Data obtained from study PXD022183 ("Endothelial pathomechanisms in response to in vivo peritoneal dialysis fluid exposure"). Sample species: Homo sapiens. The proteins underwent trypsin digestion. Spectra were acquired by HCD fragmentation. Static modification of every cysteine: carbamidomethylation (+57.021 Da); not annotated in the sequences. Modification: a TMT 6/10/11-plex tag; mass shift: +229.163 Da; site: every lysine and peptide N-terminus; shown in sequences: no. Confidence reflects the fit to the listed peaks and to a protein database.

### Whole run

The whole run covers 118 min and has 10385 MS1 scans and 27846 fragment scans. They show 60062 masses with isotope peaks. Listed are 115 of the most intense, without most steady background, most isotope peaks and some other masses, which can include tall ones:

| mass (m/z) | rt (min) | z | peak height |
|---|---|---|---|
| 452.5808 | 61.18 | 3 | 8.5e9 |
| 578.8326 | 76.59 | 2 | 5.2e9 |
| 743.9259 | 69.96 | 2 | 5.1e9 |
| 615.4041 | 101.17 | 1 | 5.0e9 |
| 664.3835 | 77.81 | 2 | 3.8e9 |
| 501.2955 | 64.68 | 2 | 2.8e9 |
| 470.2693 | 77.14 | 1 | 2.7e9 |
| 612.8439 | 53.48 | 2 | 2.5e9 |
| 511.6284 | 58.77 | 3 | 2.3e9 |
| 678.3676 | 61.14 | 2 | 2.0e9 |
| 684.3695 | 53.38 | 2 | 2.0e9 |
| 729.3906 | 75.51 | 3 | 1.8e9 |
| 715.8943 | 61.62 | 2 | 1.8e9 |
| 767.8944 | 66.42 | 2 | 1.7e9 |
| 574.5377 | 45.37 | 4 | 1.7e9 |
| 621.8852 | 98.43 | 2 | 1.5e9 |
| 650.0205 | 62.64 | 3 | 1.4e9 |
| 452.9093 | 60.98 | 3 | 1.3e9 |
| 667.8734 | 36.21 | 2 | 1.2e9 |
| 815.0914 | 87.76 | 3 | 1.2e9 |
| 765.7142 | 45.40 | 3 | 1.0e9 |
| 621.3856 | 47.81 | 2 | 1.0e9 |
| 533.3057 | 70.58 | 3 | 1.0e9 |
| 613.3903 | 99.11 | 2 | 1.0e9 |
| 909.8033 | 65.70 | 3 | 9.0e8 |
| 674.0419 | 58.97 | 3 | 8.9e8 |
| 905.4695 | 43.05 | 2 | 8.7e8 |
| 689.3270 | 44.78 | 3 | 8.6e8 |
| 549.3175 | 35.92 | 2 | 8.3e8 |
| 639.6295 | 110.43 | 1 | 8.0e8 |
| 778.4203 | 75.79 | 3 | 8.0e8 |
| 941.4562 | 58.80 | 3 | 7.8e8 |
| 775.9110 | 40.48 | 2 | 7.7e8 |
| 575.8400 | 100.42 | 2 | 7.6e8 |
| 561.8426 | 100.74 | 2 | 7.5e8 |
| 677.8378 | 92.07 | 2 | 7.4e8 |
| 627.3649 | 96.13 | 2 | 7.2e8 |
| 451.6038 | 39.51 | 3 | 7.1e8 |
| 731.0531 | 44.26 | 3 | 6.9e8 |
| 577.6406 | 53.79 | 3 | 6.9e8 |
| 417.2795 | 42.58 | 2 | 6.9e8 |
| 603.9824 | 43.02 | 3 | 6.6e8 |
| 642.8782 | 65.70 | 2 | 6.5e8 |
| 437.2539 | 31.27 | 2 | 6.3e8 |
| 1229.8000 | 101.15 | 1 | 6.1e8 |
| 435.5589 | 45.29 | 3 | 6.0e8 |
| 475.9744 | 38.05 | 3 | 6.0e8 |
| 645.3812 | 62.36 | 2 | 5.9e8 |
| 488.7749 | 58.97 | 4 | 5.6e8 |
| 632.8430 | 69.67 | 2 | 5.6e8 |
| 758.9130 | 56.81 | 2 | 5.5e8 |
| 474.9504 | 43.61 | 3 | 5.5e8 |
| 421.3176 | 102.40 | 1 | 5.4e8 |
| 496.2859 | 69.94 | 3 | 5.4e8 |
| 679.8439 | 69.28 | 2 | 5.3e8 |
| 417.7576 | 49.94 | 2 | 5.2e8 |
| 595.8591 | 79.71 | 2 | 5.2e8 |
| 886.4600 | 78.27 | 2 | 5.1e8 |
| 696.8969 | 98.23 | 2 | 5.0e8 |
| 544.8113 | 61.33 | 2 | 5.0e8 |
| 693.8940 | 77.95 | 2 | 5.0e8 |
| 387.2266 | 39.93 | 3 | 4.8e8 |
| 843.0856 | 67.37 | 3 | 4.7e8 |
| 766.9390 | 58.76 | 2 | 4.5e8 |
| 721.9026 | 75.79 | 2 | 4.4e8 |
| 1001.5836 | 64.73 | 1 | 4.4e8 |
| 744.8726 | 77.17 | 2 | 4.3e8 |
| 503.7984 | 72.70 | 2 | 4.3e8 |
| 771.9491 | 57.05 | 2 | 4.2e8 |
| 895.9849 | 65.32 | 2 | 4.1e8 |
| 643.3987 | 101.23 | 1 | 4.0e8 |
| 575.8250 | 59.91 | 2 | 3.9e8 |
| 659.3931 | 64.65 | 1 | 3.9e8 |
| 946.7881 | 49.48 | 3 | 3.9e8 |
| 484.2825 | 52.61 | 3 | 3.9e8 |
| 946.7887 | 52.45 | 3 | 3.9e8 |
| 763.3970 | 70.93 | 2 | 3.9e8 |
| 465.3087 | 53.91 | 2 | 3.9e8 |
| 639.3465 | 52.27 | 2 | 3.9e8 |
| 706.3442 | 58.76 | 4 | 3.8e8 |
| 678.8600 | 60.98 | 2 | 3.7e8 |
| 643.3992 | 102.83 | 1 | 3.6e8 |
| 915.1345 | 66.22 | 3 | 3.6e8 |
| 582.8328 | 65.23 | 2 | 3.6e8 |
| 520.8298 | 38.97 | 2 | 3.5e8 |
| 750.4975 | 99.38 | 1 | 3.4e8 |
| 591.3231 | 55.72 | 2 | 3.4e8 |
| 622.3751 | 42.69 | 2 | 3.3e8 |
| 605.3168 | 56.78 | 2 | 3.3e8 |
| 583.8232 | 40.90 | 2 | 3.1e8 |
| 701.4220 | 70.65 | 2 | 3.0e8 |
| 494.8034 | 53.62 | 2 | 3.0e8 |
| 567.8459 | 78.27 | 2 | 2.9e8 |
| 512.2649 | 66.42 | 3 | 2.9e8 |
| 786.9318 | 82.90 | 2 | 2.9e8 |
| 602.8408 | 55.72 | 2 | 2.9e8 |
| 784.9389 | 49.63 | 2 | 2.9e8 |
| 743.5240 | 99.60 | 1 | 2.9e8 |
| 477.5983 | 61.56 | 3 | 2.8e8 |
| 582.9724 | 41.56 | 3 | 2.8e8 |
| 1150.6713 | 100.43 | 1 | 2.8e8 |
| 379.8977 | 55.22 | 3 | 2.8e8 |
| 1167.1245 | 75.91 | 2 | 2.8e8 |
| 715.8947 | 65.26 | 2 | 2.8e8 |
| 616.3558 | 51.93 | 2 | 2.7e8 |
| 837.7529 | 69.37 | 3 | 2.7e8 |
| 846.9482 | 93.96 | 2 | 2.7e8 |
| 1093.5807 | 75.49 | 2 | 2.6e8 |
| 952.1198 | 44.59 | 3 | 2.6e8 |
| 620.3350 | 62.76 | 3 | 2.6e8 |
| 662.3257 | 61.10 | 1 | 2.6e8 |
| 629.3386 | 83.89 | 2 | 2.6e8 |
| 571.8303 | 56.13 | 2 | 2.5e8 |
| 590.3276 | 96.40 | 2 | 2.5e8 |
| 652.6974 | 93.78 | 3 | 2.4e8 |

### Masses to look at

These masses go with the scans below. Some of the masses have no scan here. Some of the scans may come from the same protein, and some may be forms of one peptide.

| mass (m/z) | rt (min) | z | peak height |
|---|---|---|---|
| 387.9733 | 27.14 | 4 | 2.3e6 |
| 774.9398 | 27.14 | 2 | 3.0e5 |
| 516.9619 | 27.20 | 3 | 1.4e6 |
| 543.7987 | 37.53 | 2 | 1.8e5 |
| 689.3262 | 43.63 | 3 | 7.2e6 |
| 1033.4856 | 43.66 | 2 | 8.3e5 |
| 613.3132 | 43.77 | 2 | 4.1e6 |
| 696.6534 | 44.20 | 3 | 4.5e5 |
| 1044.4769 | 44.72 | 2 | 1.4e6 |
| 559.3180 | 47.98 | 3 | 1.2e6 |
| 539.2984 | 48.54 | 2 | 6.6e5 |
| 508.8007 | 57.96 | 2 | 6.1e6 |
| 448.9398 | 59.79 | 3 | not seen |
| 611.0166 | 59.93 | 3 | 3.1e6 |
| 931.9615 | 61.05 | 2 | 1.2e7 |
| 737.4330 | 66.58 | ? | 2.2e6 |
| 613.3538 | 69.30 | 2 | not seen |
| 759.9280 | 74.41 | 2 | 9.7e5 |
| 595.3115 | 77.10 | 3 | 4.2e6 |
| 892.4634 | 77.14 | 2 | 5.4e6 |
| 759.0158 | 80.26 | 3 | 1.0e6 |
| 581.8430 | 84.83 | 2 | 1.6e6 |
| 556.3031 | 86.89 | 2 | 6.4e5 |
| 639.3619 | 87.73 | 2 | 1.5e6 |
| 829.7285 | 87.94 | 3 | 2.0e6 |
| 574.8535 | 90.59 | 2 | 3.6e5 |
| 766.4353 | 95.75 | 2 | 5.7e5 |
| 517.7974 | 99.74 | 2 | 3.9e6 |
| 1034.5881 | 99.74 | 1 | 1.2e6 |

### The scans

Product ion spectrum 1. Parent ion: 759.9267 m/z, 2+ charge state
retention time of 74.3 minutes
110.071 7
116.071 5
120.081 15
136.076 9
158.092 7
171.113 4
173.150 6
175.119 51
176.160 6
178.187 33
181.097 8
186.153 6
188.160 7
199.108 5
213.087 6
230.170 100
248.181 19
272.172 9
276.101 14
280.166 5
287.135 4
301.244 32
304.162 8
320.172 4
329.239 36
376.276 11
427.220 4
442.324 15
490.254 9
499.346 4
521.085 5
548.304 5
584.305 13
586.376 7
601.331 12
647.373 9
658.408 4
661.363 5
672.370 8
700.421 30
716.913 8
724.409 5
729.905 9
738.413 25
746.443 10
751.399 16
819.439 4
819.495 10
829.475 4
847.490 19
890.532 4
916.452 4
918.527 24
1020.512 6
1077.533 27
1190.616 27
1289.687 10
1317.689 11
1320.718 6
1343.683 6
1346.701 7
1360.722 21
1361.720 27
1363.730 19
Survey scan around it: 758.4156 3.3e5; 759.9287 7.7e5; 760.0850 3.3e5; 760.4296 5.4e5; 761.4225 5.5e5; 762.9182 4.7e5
Interpretation: VIGSNFAPTVER
Confidence: 99%
Protein: Gamma-tubulin complex component 3 (TUBGCP3, Q96CW5)
Assigned peaks: 175.119 [y(1)]; 304.162 [y(2)]; 601.331 [y(5)]; 672.370 [y(6)]; 819.439 [y(7)]; 1020.512 [y(9)]; 1077.533 [y(10)]; 1190.616 [y(11)]; 329.239 [b(1)]; 442.324 [b(2)]; 499.346 [b(3)]; 586.376 [b(4)]; 700.421 [b(5)]; 847.490 [b(6)]; 918.527 [b(7)]; 158.092 [y(1)-NH3]; 287.135 [y(2)-NH3]; 584.305 [y(5)-NH3]; 916.452 [y(8)-NH3]; 829.475 [b(6)-H2O]; 301.244 [a(1)]; 819.495 [a(6)]; 890.532 [a(7)]; 171.113 [IG internal]; 181.097 [PT-H2O internal]; 199.108 [PT internal]; 427.220 [PTVE internal]; 120.081 [F immonium]; 230.170 [tag ion]

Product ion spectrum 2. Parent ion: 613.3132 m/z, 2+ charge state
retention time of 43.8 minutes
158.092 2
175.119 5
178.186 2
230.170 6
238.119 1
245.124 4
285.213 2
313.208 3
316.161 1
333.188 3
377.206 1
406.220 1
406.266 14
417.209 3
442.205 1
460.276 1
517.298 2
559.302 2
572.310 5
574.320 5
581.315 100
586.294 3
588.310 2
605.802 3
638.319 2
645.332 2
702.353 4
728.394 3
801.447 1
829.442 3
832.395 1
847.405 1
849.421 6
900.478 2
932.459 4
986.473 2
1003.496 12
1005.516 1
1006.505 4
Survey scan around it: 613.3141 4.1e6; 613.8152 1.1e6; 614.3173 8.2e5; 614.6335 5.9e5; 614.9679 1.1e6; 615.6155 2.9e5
Interpretation: M(+15.99)FGGPGTASR
Confidence: 99%
Protein: Vimentin (VIM, P08670)
Assigned peaks: 175.119 [y(1)]; 333.188 [y(3)]; 588.310 [y(6)]; 645.332 [y(7)]; 702.353 [y(8)]; 849.421 [y(9)]; 377.206 [b(1)]; 638.319 [b(4)]; 158.092 [y(1)-NH3]; 245.124 [y(2)-NH3]; 316.161 [y(3)-NH3]; 417.209 [y(4)-NH3]; 832.395 [y(9)-NH3]; 460.276 [b(2)-CH4SO]; 517.298 [b(3)-CH4SO]; 574.320 [b(4)-CH4SO]; 728.394 [b(6)-CH4SO]; 829.442 [b(7)-CH4SO]; 900.478 [b(8)-CH4SO]; 581.315 [p-CH4SO++]; 230.170 [tag ion]

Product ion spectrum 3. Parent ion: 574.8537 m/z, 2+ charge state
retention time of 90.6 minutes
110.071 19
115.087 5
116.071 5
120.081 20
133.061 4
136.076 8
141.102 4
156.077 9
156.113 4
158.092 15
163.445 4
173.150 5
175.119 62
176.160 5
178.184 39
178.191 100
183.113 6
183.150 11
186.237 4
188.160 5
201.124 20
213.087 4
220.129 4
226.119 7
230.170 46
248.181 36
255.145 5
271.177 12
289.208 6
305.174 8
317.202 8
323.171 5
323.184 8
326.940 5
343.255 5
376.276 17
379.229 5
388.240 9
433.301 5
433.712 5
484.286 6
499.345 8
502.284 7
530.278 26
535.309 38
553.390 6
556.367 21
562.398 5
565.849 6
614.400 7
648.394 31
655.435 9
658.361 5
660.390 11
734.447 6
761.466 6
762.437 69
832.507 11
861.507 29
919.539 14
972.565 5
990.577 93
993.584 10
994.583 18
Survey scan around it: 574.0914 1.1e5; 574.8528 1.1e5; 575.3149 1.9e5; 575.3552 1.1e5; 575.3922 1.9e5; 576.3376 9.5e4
Interpretation: SAFLNVLR
Confidence: 99%
Protein: Interferon-induced helicase C domain-containing protein 1 (IFIH1, Q9BYX4)
Assigned peaks: 175.119 [y(1)]; 614.400 [y(5)]; 761.466 [y(6)]; 832.507 [y(7)]; 317.202 [b(1)]; 388.240 [b(2)]; 535.309 [b(3)]; 648.394 [b(4)]; 762.437 [b(5)]; 861.507 [b(6)]; 158.092 [y(1)-NH3]; 271.177 [y(2)-NH3]; 484.286 [y(4)-NH3]; 289.208 [a(1)]; 734.447 [a(5)]; 565.849 [p-H2O++]; 120.081 [F immonium]; 230.170 [tag ion]

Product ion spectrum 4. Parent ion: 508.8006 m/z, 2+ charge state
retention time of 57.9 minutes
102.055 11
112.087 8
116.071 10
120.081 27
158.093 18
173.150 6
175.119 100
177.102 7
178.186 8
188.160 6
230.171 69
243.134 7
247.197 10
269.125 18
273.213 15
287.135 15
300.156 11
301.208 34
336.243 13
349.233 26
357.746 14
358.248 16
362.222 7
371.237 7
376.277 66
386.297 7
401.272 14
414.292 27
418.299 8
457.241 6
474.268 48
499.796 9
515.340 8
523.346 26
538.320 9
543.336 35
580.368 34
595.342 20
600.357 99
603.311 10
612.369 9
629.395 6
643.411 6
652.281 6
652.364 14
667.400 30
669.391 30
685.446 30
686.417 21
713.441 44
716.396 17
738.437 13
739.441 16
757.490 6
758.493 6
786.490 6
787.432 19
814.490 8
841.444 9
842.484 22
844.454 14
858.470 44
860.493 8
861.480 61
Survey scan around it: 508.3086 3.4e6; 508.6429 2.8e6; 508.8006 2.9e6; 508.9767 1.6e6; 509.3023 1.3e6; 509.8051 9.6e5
Interpretation: ALEGLER
Confidence: 99%
Protein: Acyl-coenzyme A diphosphatase NUDT19 (NUDT19, A8MXV4)
Assigned peaks: 175.119 [y(1)]; 474.268 [y(4)]; 603.311 [y(5)]; 716.396 [y(6)]; 301.208 [b(1)]; 414.292 [b(2)]; 543.336 [b(3)]; 600.357 [b(4)]; 713.441 [b(5)]; 842.484 [b(6)]; 158.093 [y(1)-NH3]; 287.135 [y(2)-NH3]; 457.241 [y(4)-NH3]; 273.213 [a(1)]; 386.297 [a(2)]; 515.340 [a(3)]; 685.446 [a(5)]; 814.490 [a(6)]; 499.796 [p-H2O++]; 300.156 [LEG internal]; 102.055 [E immonium]; 112.087 [R-NH3 immonium]; 230.171 [tag ion]

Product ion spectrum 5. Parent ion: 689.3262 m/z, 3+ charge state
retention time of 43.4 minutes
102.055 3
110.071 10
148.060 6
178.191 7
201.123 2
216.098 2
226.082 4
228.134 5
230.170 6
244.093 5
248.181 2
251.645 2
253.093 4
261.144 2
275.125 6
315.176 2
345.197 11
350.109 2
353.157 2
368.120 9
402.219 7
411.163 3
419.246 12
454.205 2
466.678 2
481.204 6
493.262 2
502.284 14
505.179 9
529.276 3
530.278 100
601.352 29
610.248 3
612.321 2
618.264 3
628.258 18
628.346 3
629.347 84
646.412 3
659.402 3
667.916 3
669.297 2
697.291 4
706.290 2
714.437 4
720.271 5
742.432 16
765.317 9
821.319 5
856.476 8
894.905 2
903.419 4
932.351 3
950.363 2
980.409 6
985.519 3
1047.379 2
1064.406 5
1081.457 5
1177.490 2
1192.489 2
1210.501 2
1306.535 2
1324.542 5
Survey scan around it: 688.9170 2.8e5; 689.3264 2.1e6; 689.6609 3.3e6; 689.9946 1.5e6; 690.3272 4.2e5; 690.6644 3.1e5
Interpretation: DGQVINETSQHHDDLE
Confidence: 99%
Protein: Vimentin (VIM, P08670)
Assigned peaks: 148.060 [y(1)]; 261.144 [y(2)]; 628.258 [y(5)]; 765.317 [y(6)]; 980.409 [y(8)]; 1081.457 [y(9)]; 1210.501 [y(10)]; 1324.542 [y(11)]; 345.197 [b(1)]; 402.219 [b(2)]; 530.278 [b(3)]; 629.347 [b(4)]; 742.432 [b(5)]; 856.476 [b(6)]; 985.519 [b(7)]; 903.419 [b(14)++]; 610.248 [y(5)-H2O]; 1192.489 [y(10)-H2O]; 1306.535 [y(11)-H2O]; 612.321 [b(4)-NH3]; 894.905 [b(14)-NH3++]; 502.284 [a(3)]; 601.352 [a(4)]; 714.437 [a(5)]; 216.098 [SQ internal]; 226.082 [NE-H2O internal]; 228.134 [QV internal]; 244.093 [NE internal]; 253.093 [HD internal]; 275.125 [HH internal]; 353.157 [SQH internal]; 368.120 [HDD internal]; 454.205 [TSQH internal]; 481.204 [HDDL internal]; 505.179 [HHDD internal]; 102.055 [E immonium]; 110.071 [H immonium]; 230.170 [tag ion]

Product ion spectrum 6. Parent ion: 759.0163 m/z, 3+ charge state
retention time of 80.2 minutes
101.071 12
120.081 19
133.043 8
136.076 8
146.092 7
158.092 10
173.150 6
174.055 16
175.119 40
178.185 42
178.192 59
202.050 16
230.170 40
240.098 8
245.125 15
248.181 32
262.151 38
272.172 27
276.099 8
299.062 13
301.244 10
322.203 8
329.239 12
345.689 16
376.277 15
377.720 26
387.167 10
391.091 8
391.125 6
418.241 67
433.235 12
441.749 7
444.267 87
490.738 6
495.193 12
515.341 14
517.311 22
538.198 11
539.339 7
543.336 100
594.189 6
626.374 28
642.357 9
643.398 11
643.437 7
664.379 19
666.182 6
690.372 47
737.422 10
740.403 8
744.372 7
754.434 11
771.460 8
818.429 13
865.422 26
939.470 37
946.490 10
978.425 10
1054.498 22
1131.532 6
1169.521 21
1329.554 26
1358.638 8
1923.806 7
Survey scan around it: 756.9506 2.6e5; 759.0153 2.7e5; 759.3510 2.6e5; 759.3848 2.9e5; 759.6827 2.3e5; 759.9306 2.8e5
Interpretation: VDVM(+15.99)QQCDDGW(+31.99)FVGVSR
Confidence: 90%
Protein: Vinexin (SORBS3, O60504)
Assigned peaks: 175.119 [y(1)]; 262.151 [y(2)]; 418.241 [y(4)]; 517.311 [y(5)]; 664.379 [y(6)]; 939.470 [y(8)]; 1054.498 [y(9)]; 1169.521 [y(10)]; 1329.554 [y(11)]; 329.239 [b(1)]; 444.267 [b(2)]; 543.336 [b(3)]; 690.372 [b(4)]; 818.429 [b(5)]; 946.490 [b(6)]; 158.092 [y(1)-NH3]; 245.125 [y(2)-NH3]; 865.422 [y(7)-NH3]; 626.374 [b(4)-CH4SO]; 754.434 [b(5)-CH4SO]; 301.244 [a(1)]; 515.341 [a(3)]; 276.099 [M(+15.99)Q internal]; 391.091 [CDD internal]; 391.125 [DGW(+31.99) internal]; 538.198 [DGW(+31.99)F internal]; 101.071 [Q immonium]; 120.081 [F immonium]; 133.043 [C(cam) immonium]; 230.170 [tag ion]

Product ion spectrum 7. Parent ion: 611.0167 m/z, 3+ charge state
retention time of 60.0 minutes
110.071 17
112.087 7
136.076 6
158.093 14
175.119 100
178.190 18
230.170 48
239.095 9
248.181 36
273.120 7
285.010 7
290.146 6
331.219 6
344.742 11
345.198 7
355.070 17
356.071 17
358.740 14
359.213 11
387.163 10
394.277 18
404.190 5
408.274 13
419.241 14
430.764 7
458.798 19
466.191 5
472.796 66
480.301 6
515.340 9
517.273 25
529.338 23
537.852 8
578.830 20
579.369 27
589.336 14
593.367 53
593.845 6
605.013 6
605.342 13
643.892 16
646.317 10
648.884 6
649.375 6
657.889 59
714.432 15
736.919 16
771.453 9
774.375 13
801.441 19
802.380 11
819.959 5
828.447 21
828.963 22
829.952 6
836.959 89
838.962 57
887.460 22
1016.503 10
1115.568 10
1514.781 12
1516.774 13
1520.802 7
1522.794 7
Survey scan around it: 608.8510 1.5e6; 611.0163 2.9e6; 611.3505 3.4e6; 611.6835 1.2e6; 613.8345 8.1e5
Interpretation: EKVELQELNDR
Confidence: 99%
Protein: Vimentin (VIM, P08670) (or a close relative)
Assigned peaks: 175.119 [y(1)]; 290.146 [y(2)]; 404.190 [y(3)]; 517.273 [y(4)]; 646.317 [y(5)]; 774.375 [y(6)]; 887.460 [y(7)]; 1016.503 [y(8)]; 1115.568 [y(9)]; 736.919 [y(10)++]; 359.213 [b(1)]; 358.740 [b(2)++]; 408.274 [b(3)++]; 472.796 [b(4)++]; 529.338 [b(5)++]; 593.367 [b(6)++]; 657.889 [b(7)++]; 714.432 [b(8)++]; 771.453 [b(9)++]; 828.963 [b(10)++]; 158.093 [y(1)-NH3]; 273.120 [y(2)-NH3]; 387.163 [y(3)-NH3]; 648.884 [b(7)-H2O++]; 649.375 [b(7)-NH3++]; 819.959 [b(10)-H2O++]; 331.219 [a(1)]; 605.013 [p-H2O+++]; 605.342 [p-NH3+++]; 112.087 [R-NH3 immonium]; 230.170 [tag ion]

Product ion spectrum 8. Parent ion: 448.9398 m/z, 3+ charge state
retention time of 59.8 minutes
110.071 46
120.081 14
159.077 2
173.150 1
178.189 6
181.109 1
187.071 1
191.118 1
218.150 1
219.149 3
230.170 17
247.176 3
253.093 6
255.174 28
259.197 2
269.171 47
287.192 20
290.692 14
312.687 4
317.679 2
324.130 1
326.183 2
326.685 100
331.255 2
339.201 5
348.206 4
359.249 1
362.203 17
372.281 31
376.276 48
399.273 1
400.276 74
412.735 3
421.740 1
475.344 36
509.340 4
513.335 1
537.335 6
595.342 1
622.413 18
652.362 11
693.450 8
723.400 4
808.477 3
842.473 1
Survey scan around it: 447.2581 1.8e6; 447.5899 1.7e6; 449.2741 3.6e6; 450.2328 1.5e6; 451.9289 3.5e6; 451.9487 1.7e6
Interpretation: GIHDAFVK
Confidence: 99%
Protein: Succinate-semialdehyde dehydrogenase, mitochondrial (ALDH5A1, P51649)
Assigned peaks: 376.276 [y(1)]; 475.344 [y(2)]; 622.413 [y(3)]; 693.450 [y(4)]; 808.477 [y(5)]; 287.192 [b(1)]; 400.276 [b(2)]; 537.335 [b(3)]; 269.171 [b(3)++]; 652.362 [b(4)]; 326.685 [b(4)++]; 723.400 [b(5)]; 362.203 [b(5)++]; 359.249 [y(1)-NH3]; 317.679 [b(4)-H2O++]; 259.197 [a(1)]; 372.281 [a(2)]; 509.340 [a(3)]; 159.077 [DA-CO internal]; 187.071 [DA internal]; 253.093 [HD internal]; 324.130 [HDA internal]; 110.071 [H immonium]; 120.081 [F immonium]; 230.170 [tag ion]

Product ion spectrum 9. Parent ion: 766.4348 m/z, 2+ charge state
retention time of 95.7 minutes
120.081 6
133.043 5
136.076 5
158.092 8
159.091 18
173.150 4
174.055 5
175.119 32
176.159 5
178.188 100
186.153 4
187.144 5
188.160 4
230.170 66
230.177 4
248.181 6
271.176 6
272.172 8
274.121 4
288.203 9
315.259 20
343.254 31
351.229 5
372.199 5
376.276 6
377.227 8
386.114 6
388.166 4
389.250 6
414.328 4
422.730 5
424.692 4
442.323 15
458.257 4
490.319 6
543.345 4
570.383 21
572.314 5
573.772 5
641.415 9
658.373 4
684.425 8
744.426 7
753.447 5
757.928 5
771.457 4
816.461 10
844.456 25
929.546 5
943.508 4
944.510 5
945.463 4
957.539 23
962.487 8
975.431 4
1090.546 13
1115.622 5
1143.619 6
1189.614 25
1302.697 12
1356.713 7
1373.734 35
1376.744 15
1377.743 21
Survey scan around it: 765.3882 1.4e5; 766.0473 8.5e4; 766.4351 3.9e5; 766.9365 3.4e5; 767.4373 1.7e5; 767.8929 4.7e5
Interpretation: LVQNCLWTLR
Confidence: 99%
Protein: Junction plakoglobin (JUP, P14923) (or a close relative)
Assigned peaks: 175.119 [y(1)]; 288.203 [y(2)]; 389.250 [y(3)]; 962.487 [y(7)]; 1090.546 [y(8)]; 1189.614 [y(9)]; 343.254 [b(1)]; 442.323 [b(2)]; 570.383 [b(3)]; 684.425 [b(4)]; 844.456 [b(5)]; 957.539 [b(6)]; 1143.619 [b(7)]; 158.092 [y(1)-NH3]; 271.176 [y(2)-NH3]; 945.463 [y(7)-NH3]; 315.259 [a(1)]; 414.328 [a(2)]; 816.461 [a(5)]; 929.546 [a(6)]; 1115.622 [a(7)]; 757.928 [p-NH3++]; 388.166 [NCL internal]; 133.043 [C(cam) immonium]; 159.091 [W immonium]; 230.170 [tag ion]

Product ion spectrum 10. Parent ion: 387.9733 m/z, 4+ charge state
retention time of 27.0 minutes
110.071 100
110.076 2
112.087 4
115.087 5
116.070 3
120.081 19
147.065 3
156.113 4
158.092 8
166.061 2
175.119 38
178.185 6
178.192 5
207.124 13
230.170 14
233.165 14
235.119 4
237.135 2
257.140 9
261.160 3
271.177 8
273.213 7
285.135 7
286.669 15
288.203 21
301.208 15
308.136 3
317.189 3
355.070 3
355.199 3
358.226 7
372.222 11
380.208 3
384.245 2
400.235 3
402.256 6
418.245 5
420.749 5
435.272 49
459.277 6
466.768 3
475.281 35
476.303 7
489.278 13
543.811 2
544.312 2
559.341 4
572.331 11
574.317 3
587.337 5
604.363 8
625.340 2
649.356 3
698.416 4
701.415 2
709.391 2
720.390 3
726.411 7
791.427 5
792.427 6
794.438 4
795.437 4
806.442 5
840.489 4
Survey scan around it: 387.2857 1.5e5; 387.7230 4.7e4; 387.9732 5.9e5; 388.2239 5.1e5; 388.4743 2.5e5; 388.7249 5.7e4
Interpretation: ATGQRPHHFLR
Confidence: 99%
Protein: Tryptophan--tRNA ligase, cytoplasmic (WARS1, P23381)
Assigned peaks: 175.119 [y(1)]; 288.203 [y(2)]; 435.272 [y(3)]; 572.331 [y(4)]; 286.669 [y(4)++]; 709.391 [y(5)]; 355.199 [y(5)++]; 237.135 [y(5)+++]; 806.442 [y(6)]; 574.317 [y(9)++]; 301.208 [b(1)]; 402.256 [b(2)]; 459.277 [b(3)]; 587.337 [b(4)]; 372.222 [b(5)++]; 840.489 [b(6)]; 420.749 [b(6)++]; 489.278 [b(7)++]; 158.092 [y(1)-NH3]; 271.177 [y(2)-NH3]; 418.245 [y(3)-NH3]; 384.245 [b(2)-H2O]; 726.411 [b(5)-NH3]; 273.213 [a(1)]; 559.341 [a(4)]; 207.124 [PH-CO internal]; 233.165 [FL-CO internal]; 235.119 [PH internal]; 257.140 [HF-CO internal]; 261.160 [FL internal]; 285.135 [HF internal]; 110.071 [H immonium]; 112.087 [R-NH3 immonium]; 120.081 [F immonium]; 230.170 [tag ion]

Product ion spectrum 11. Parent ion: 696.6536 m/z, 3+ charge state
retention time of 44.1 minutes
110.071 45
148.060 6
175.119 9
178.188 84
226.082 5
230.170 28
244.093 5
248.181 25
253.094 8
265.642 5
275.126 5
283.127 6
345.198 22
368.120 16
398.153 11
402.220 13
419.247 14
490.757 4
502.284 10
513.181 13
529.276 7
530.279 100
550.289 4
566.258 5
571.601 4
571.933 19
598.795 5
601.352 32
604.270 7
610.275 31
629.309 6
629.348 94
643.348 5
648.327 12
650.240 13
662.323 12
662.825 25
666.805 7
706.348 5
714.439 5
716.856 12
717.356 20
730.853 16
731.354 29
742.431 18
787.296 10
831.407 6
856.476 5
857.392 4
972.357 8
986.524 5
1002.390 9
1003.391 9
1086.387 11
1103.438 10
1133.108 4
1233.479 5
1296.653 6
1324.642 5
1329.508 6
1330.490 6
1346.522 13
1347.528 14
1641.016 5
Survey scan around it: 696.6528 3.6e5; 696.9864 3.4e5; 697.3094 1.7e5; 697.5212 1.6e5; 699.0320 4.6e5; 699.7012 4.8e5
Relative to scan 5, the neutral mass is about 21.98 Da heavier. Shared peaks include scan 5's b(1), b(2), b(3), b(4), b(5) and b(6). Shifted by that mass: that scan's y(2) to 283.127, y(5) to 650.240, y(6) to 787.296, y(8) to 1002.390, y(9) to 1103.438.
Interpretation: DGQVINETSQHHDDLE, carrying a sodium ion in place of a proton (+21.982 Da) at an undetermined site
Confidence: 90%
Protein: Vimentin (VIM, P08670)
Assigned peaks: 283.127 [y(2)]; 398.153 [y(3)]; 513.181 [y(4)]; 650.240 [y(5)]; 787.296 [y(6)]; 1002.390 [y(8)]; 1103.438 [y(9)]; 1346.522 [y(11)]; 345.198 [b(1)]; 402.220 [b(2)]; 530.279 [b(3)]; 629.348 [b(4)]; 742.431 [b(5)]; 856.476 [b(6)]; 1329.508 [y(11)-NH3]; 502.284 [a(3)]; 601.352 [a(4)]; 714.439 [a(5)]; 226.082 [NE-H2O internal]; 244.093 [NE internal]; 253.094 [HD internal]; 275.126 [HH internal]; 368.120 [HDD internal]; 110.071 [H immonium]; 230.170 [tag ion]; 1003.391 [y(8) isotope]; 1347.528 [y(11) isotope]

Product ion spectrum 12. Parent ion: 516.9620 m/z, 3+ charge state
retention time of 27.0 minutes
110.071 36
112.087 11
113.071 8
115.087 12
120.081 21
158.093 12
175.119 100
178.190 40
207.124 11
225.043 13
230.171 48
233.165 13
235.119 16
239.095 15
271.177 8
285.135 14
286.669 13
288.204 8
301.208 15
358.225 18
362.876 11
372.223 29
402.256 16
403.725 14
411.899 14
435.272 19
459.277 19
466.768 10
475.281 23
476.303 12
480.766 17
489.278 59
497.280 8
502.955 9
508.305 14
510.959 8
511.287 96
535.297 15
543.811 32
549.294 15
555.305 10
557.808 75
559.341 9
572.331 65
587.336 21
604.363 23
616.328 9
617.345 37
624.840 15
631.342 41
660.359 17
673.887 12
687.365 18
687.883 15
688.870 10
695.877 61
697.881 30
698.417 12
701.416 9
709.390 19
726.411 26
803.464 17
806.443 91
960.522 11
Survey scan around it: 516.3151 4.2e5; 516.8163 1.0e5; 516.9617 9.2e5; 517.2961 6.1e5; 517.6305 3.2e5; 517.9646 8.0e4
Same neutral mass as scan 10, at another charge and at about the same time. Shared peaks include that scan's b(7)++, y(1), y(2), y(3), y(4), y(4)++, y(5) and y(6).
Interpretation: ATGQRPHHFLR
Confidence: 99%
Protein: Tryptophan--tRNA ligase, cytoplasmic (WARS1, P23381)
Assigned peaks: 175.119 [y(1)]; 288.204 [y(2)]; 435.272 [y(3)]; 572.331 [y(4)]; 286.669 [y(4)++]; 709.390 [y(5)]; 806.443 [y(6)]; 403.725 [y(6)++]; 624.840 [y(10)++]; 301.208 [b(1)]; 402.256 [b(2)]; 459.277 [b(3)]; 587.336 [b(4)]; 372.223 [b(5)++]; 489.278 [b(7)++]; 557.808 [b(8)++]; 631.342 [b(9)++]; 687.883 [b(10)++]; 158.093 [y(1)-NH3]; 271.177 [y(2)-NH3]; 555.305 [y(4)-NH3]; 616.328 [y(10)-NH3++]; 726.411 [b(5)-NH3]; 960.522 [b(7)-NH3]; 480.766 [b(7)-NH3++]; 549.294 [b(8)-NH3++]; 559.341 [a(4)]; 510.959 [p-H2O+++]; 511.287 [p-NH3+++]; 207.124 [PH-CO internal]; 235.119 [PH internal]; 285.135 [HF internal]; 110.071 [H immonium]; 112.087 [R-NH3 immonium]; 120.081 [F immonium]; 230.171 [tag ion]

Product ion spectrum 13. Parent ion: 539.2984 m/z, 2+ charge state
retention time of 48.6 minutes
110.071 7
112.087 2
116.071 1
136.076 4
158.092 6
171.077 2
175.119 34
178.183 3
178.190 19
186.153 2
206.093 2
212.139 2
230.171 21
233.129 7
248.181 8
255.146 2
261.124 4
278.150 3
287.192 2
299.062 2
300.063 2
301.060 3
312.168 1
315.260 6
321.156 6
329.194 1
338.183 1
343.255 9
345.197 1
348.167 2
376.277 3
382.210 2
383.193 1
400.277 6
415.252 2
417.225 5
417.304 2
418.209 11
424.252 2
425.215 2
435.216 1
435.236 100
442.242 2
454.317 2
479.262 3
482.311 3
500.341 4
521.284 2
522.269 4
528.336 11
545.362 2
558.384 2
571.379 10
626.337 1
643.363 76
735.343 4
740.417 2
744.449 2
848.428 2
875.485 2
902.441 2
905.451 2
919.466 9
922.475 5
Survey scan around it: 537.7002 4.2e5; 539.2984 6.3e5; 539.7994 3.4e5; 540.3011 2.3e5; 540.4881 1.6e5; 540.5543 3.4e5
Interpretation: LGQDPYR
Confidence: 99%
Protein: Protein SON (SON, P18583)
Assigned peaks: 175.119 [y(1)]; 338.183 [y(2)]; 435.236 [y(3)]; 735.343 [y(6)]; 343.255 [b(1)]; 400.277 [b(2)]; 528.336 [b(3)]; 643.363 [b(4)]; 740.417 [b(5)]; 158.092 [y(1)-NH3]; 321.156 [y(2)-NH3]; 417.225 [y(3)-H2O]; 418.209 [y(3)-NH3]; 626.337 [b(4)-NH3]; 315.260 [a(1)]; 500.341 [a(3)]; 233.129 [PY-CO internal]; 261.124 [PY internal]; 112.087 [R-NH3 immonium]; 136.076 [Y immonium]; 230.171 [tag ion]

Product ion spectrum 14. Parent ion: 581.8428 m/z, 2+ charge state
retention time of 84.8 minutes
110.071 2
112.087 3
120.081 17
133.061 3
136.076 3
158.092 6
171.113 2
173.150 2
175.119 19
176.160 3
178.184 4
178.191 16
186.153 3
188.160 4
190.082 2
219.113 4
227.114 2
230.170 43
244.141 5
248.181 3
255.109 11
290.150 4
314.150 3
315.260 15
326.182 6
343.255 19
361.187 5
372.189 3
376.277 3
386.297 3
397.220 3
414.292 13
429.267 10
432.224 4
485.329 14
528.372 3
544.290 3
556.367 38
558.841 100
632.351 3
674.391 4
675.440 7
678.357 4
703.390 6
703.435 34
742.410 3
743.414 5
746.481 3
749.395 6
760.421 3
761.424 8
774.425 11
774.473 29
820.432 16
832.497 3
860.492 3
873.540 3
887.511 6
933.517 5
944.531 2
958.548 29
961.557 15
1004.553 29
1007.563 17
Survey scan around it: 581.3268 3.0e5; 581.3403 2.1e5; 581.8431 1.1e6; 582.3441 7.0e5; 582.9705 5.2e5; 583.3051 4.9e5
Interpretation: VGVAFAVDR
Confidence: 35%
Alternative assignments: VGVAFADVR (35%); something else (30%)
The order of two neighbouring residues is in doubt.
Assigned peaks under the best match: 175.119 [y(1)]; 290.150 [y(2)]; 678.357 [y(6)]; 485.329 [b(3)]; 556.367 [b(4)]; 703.435 [b(5)]; 774.473 [b(6)]; 873.540 [b(7)]; 158.092 [y(1)-NH3]; 372.189 [y(3)-NH3]; 528.372 [a(4)]; 675.440 [a(5)]; 746.481 [a(6)]; 112.087 [R-NH3 immonium]; 120.081 [F immonium]; 230.170 [tag ion]

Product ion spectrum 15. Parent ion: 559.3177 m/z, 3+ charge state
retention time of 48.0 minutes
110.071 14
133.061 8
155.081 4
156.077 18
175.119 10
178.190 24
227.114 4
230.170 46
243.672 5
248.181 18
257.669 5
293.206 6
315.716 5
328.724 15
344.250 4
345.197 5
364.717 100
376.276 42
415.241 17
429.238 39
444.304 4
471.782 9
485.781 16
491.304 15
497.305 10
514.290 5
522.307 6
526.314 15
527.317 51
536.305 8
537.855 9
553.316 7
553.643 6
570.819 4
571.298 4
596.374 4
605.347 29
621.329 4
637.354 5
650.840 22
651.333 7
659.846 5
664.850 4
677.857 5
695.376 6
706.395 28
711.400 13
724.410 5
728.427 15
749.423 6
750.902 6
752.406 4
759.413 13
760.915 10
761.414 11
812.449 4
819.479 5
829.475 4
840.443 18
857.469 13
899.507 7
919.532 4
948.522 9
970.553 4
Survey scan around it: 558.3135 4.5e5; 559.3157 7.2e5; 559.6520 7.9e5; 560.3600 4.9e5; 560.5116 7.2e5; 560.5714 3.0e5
Interpretation: RQVDQ(+0.98)LTNDK
Confidence: 99%
Protein: Vimentin (VIM, P08670)
Assigned peaks: 376.276 [y(1)]; 491.304 [y(2)]; 605.347 [y(3)]; 706.395 [y(4)]; 819.479 [y(5)]; 948.522 [y(6)]; 257.669 [b(2)++]; 728.427 [b(4)]; 364.717 [b(4)++]; 857.469 [b(5)]; 429.238 [b(5)++]; 970.553 [b(6)]; 485.781 [b(6)++]; 536.305 [b(7)++]; 650.840 [b(9)++]; 497.305 [b(2)-NH3]; 596.374 [b(3)-NH3]; 711.400 [b(4)-NH3]; 840.443 [b(5)-NH3]; 829.475 [a(5)]; 553.316 [p-H2O+++]; 553.643 [p-NH3+++]; 230.170 [tag ion]

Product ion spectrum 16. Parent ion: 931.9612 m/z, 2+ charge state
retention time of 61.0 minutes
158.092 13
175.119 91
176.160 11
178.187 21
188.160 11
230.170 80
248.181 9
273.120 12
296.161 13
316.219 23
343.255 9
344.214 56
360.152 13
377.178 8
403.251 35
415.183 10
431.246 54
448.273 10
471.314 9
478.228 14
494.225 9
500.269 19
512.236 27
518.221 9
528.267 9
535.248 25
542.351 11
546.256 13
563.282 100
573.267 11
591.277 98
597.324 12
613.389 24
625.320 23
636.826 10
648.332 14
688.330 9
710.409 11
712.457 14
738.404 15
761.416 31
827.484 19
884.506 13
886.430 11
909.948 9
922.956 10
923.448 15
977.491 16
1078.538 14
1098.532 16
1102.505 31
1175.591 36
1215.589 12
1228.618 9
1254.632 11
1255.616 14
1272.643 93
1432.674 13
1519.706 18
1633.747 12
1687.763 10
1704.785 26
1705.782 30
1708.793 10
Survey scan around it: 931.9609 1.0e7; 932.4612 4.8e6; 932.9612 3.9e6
Interpretation: NSCPPTSELLGTSDR
Confidence: 99%
Protein: Glutathione peroxidase 3 (GPX3, P22352)
Assigned peaks: 175.119 [y(1)]; 377.178 [y(3)]; 478.228 [y(4)]; 535.248 [y(5)]; 648.332 [y(6)]; 761.416 [y(7)]; 977.491 [y(9)]; 1078.538 [y(10)]; 1175.591 [y(11)]; 1272.643 [y(12)]; 636.826 [y(12)++]; 1432.674 [y(13)]; 1519.706 [y(14)]; 344.214 [b(1)]; 431.246 [b(2)]; 591.277 [b(3)]; 688.330 [b(4)]; 886.430 [b(6)]; 1102.505 [b(8)]; 1215.589 [b(9)]; 158.092 [y(1)-NH3]; 273.120 [y(2)-NH3]; 360.152 [y(3)-NH3]; 518.221 [y(5)-NH3]; 1254.632 [y(12)-H2O]; 1255.616 [y(12)-NH3]; 573.267 [b(3)-H2O]; 316.219 [a(1)]; 403.251 [a(2)]; 563.282 [a(3)]; 922.956 [p-H2O++]; 923.448 [p-NH3++]; 296.161 [PPT internal]; 415.183 [PTSE internal]; 512.236 [PPTSE internal]; 528.267 [PTSEL internal]; 625.320 [PPTSEL internal]; 230.170 [tag ion]

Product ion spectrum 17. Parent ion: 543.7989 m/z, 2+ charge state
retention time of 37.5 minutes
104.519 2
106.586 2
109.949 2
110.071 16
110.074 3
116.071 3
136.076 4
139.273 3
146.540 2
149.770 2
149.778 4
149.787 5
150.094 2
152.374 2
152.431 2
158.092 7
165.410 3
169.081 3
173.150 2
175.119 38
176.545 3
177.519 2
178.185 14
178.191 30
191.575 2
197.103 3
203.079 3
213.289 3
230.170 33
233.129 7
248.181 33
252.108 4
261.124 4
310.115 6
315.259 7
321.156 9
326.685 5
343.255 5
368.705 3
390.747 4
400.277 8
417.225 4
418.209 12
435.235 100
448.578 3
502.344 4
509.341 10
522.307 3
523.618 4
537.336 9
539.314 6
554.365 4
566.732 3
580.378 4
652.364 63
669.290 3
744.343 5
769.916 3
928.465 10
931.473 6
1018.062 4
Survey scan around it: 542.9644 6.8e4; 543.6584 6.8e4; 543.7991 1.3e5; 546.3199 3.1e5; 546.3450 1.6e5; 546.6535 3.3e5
Interpretation: LGHDPYR
Confidence: 70%
Alternative assignments: something else (30%)
Protein: Protein SON (SON, P18583), if the peptide is right
Assigned peaks: 175.119 [y(1)]; 435.235 [y(3)]; 744.343 [y(6)]; 343.255 [b(1)]; 400.277 [b(2)]; 537.336 [b(3)]; 652.364 [b(4)]; 326.685 [b(4)++]; 158.092 [y(1)-NH3]; 321.156 [y(2)-NH3]; 417.225 [y(3)-H2O]; 418.209 [y(3)-NH3]; 315.259 [a(1)]; 509.341 [a(3)]; 233.129 [PY-CO internal]; 261.124 [PY internal]; 310.115 [GHD internal]; 110.071 [H immonium]; 136.076 [Y immonium]; 230.170 [tag ion]

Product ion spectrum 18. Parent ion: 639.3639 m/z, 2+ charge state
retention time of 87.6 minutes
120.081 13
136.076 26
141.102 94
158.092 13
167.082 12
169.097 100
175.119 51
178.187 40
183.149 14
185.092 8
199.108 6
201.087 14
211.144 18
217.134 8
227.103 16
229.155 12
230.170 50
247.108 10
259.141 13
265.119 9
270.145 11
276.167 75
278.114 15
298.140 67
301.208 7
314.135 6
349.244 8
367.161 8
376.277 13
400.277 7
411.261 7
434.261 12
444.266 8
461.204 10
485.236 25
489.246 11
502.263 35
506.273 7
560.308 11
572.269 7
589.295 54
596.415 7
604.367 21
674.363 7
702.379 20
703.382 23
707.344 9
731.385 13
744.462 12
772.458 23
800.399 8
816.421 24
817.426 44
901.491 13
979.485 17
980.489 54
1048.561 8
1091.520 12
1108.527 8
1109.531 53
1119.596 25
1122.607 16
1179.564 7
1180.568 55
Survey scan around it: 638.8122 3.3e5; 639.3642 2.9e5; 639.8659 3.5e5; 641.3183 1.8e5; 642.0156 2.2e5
Interpretation: FGLGPAPFSR
Confidence: 90%
Protein: Acyl-coenzyme A diphosphatase NUDT19 (NUDT19, A8MXV4)
Assigned peaks: 175.119 [y(1)]; 506.273 [y(4)]; 674.363 [y(6)]; 731.385 [y(7)]; 901.491 [y(9)]; 434.261 [b(2)]; 604.367 [b(4)]; 772.458 [b(6)]; 158.092 [y(1)-NH3]; 489.246 [y(4)-NH3]; 349.244 [a(1)]; 744.462 [a(6)]; 120.081 [F immonium]; 230.170 [tag ion]

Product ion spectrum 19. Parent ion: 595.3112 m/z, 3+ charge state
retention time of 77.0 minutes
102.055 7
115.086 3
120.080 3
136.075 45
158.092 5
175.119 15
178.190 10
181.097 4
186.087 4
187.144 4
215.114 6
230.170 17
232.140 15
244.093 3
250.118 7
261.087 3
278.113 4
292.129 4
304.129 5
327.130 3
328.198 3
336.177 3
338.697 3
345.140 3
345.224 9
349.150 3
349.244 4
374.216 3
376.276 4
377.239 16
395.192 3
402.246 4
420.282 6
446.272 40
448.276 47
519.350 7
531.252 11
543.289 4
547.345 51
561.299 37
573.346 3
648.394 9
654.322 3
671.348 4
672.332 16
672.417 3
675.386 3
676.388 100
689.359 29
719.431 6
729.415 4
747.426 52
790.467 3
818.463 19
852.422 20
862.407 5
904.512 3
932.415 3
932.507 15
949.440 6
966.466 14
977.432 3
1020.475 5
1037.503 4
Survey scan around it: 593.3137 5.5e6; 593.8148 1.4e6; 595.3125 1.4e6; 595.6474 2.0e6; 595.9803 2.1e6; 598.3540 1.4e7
Interpretation: FAVEAANYQDTIGR
Confidence: 99%
Protein: Vimentin (VIM, P08670)
Assigned peaks: 175.119 [y(1)]; 232.140 [y(2)]; 345.224 [y(3)]; 446.272 [y(4)]; 561.299 [y(5)]; 689.359 [y(6)]; 852.422 [y(7)]; 966.466 [y(8)]; 1037.503 [y(9)]; 377.239 [b(1)]; 448.276 [b(2)]; 547.345 [b(3)]; 676.388 [b(4)]; 747.426 [b(5)]; 818.463 [b(6)]; 932.507 [b(7)]; 158.092 [y(1)-NH3]; 215.114 [y(2)-NH3]; 328.198 [y(3)-NH3]; 543.289 [y(5)-H2O]; 671.348 [y(6)-H2O]; 672.332 [y(6)-NH3]; 336.177 [y(6)-H2O++]; 949.440 [y(8)-NH3]; 1020.475 [y(9)-NH3]; 729.415 [b(5)-H2O]; 349.244 [a(1)]; 420.282 [a(2)]; 519.350 [a(3)]; 648.394 [a(4)]; 719.431 [a(5)]; 790.467 [a(6)]; 904.512 [a(7)]; 186.087 [AN internal]; 244.093 [QD internal]; 250.118 [NY-CO internal]; 278.113 [NY internal]; 292.129 [YQ internal]; 327.130 [QDT-H2O internal]; 345.140 [QDT internal]; 349.150 [ANY internal]; 102.055 [E immonium]; 120.080 [F immonium]; 136.075 [Y immonium]; 230.170 [tag ion]

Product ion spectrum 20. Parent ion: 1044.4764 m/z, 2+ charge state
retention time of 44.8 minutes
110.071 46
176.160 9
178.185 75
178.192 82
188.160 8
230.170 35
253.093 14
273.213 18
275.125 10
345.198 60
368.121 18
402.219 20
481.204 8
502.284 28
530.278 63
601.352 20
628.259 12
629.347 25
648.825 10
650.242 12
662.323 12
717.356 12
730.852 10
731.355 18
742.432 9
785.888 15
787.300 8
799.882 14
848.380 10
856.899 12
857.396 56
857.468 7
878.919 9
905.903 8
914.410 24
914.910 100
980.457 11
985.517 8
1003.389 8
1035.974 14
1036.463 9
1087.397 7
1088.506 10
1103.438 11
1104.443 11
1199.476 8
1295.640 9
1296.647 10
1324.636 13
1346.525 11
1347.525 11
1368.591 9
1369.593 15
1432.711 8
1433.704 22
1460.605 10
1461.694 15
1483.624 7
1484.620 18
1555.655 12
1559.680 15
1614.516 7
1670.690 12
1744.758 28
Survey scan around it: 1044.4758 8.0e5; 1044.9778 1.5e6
Interpretation: no peptide assigned

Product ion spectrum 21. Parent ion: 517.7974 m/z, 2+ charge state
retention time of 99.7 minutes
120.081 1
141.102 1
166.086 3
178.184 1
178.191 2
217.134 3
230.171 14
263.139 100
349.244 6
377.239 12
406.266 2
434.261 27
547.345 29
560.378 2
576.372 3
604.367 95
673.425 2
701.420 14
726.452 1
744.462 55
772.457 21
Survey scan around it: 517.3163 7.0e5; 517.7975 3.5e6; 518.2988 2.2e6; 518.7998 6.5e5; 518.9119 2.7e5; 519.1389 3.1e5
Compared with scan 18, the neutral mass is about 243.13 Da lighter. The peaks in common include scan 18's b(2), b(4) and b(6). Moved by the same mass: that scan's y(4) to 263.139 (y(2) here).
Interpretation: FGLGPAPF
Confidence: 99%
Protein: Acyl-coenzyme A diphosphatase NUDT19 (NUDT19, A8MXV4)
Assigned peaks: 166.086 [y(1)]; 263.139 [y(2)]; 377.239 [b(1)]; 434.261 [b(2)]; 547.345 [b(3)]; 604.367 [b(4)]; 701.420 [b(5)]; 772.457 [b(6)]; 349.244 [a(1)]; 406.266 [a(2)]; 576.372 [a(4)]; 673.425 [a(5)]; 744.462 [a(6)]; 120.081 [F immonium]; 230.171 [tag ion]

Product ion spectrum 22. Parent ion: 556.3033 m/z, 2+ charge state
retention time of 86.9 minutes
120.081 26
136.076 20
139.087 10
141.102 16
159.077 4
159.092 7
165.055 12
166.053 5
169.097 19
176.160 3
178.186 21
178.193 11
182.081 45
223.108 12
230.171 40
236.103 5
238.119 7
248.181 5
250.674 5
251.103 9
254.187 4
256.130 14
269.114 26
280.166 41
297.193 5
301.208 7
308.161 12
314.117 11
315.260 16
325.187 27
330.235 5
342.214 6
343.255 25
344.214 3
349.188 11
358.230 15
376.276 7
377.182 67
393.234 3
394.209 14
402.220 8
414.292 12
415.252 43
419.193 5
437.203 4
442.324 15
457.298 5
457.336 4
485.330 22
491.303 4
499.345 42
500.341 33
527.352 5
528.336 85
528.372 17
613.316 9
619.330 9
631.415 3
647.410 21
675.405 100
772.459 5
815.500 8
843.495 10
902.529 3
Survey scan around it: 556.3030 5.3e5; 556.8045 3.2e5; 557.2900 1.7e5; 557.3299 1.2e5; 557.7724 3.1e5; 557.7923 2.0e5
Interpretation: QGIFPASY
Confidence: 99%
Protein: Vinexin (SORBS3, O60504)
Assigned peaks: 182.081 [y(1)]; 269.114 [y(2)]; 437.203 [y(4)]; 358.230 [b(1)]; 415.252 [b(2)]; 528.336 [b(3)]; 675.405 [b(4)]; 772.459 [b(5)]; 843.495 [b(6)]; 251.103 [y(2)-H2O]; 419.193 [y(4)-H2O]; 330.235 [a(1)]; 500.341 [a(3)]; 647.410 [a(4)]; 815.500 [a(6)]; 141.102 [PA-CO internal]; 159.077 [AS internal]; 169.097 [PA internal]; 238.119 [PAS-H2O internal]; 256.130 [PAS internal]; 120.081 [F immonium]; 136.076 [Y immonium]; 230.171 [tag ion]

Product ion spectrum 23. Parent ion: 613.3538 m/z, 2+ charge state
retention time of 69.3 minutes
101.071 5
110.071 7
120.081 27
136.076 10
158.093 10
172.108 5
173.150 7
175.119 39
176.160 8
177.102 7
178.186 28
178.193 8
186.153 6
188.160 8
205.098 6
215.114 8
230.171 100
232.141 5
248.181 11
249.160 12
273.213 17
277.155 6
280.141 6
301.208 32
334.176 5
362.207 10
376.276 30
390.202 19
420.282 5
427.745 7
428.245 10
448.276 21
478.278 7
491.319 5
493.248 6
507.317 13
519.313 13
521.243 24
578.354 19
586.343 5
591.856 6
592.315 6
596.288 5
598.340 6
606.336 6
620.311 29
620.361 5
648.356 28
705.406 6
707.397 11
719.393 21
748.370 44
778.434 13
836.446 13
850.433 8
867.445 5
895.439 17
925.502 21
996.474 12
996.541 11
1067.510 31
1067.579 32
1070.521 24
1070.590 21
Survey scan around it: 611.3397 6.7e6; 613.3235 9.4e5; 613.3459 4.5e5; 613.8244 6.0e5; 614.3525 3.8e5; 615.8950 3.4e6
Interpretation: AFAEAMK
Confidence: 99%
Protein: Succinate-semialdehyde dehydrogenase, mitochondrial (ALDH5A1, P51649)
Assigned peaks: 376.276 [y(1)]; 507.317 [y(2)]; 578.354 [y(3)]; 707.397 [y(4)]; 778.434 [y(5)]; 925.502 [y(6)]; 301.208 [b(1)]; 448.276 [b(2)]; 519.313 [b(3)]; 648.356 [b(4)]; 719.393 [b(5)]; 850.433 [b(6)]; 273.213 [a(1)]; 420.282 [a(2)]; 491.319 [a(3)]; 620.361 [a(4)]; 120.081 [F immonium]; 230.171 [tag ion]
Probably mixed in: CMVQFVGR (2+), giving 175.119 [y(1)]; 232.141 [y(2)]; 478.278 [y(4)]; 521.243 [b(2)]; 606.336 [y(5)]; 620.311 [b(3)]; 705.406 [y(6)]; 748.370 [b(4)]; 836.446 [y(7)]; 895.439 [b(5)]

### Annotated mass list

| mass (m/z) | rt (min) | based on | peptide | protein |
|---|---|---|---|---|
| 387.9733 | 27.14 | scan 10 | ATGQRPHHFLR | WARS1 |
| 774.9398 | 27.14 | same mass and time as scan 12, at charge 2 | ATGQRPHHFLR | WARS1 |
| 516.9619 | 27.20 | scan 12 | ATGQRPHHFLR | WARS1 |
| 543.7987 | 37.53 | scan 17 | LGHDPYR (uncertain) | SON, if the peptide is right |
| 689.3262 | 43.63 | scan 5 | DGQVINETSQHHDDLE | VIM |
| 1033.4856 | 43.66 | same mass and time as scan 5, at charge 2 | DGQVINETSQHHDDLE | VIM |
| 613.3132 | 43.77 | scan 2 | M(+15.99)FGGPGTASR | VIM |
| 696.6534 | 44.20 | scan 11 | DGQVINETSQHHDDLE and a sodium ion in place of a proton (+21.982 Da), position not fixed by the fragments | VIM |
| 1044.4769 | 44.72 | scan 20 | unassigned | - |
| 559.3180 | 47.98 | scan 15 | RQVDQ(+0.98)LTNDK | VIM |
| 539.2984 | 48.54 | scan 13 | LGQDPYR | SON |
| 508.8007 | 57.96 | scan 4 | ALEGLER | NUDT19 |
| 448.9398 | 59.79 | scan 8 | GIHDAFVK | ALDH5A1 |
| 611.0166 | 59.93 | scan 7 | EKVELQELNDR | VIM (or a close relative) |
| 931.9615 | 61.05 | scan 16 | NSCPPTSELLGTSDR | GPX3 |
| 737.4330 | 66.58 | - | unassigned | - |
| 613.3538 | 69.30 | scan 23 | AFAEAMK | ALDH5A1 |
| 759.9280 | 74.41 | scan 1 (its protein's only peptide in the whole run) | VIGSNFAPTVER | TUBGCP3 (rests on one peptide) |
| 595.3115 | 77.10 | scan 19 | FAVEAANYQDTIGR | VIM |
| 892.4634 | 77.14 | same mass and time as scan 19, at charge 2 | FAVEAANYQDTIGR | VIM |
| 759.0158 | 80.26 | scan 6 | VDVM(+15.99)QQCDDGW(+31.99)FVGVSR | SORBS3 |
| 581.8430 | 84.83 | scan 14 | VGVAFAVDR (only a guess) | - |
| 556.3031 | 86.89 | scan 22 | QGIFPASY | SORBS3 |
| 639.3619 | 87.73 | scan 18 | FGLGPAPFSR | NUDT19 |
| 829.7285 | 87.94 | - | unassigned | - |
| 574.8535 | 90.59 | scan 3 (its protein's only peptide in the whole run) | SAFLNVLR | IFIH1 (rests on one peptide) |
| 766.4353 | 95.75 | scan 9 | LVQNCLWTLR | JUP (or a close relative) |
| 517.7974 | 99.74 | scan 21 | FGLGPAPF | NUDT19 |
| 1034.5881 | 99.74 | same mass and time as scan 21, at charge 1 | FGLGPAPF | NUDT19 |

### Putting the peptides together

- Scans 2, 5, 7, 11, 15 and 19: 5 peptides of Vimentin (VIM, P08670). These scans cover residues 14-23, 103-113, 159-168, 351-364 and 451-466 of its 466 residues. 1 of the peptides could also come from a close relative.
- Scans 4, 18 and 21: 3 peptides of Acyl-coenzyme A diphosphatase NUDT19 (NUDT19, A8MXV4). These scans cover residues 89-98 and 284-290 of its 375 residues.
- Scans 6 and 22: 2 peptides of Vinexin (SORBS3, O60504). These scans cover residues 502-509 and 639-655 of its 671 residues.
- Scans 8 and 23: 2 peptides of Succinate-semialdehyde dehydrogenase, mitochondrial (ALDH5A1, P51649). These scans cover residues 351-365 of its 535 residues.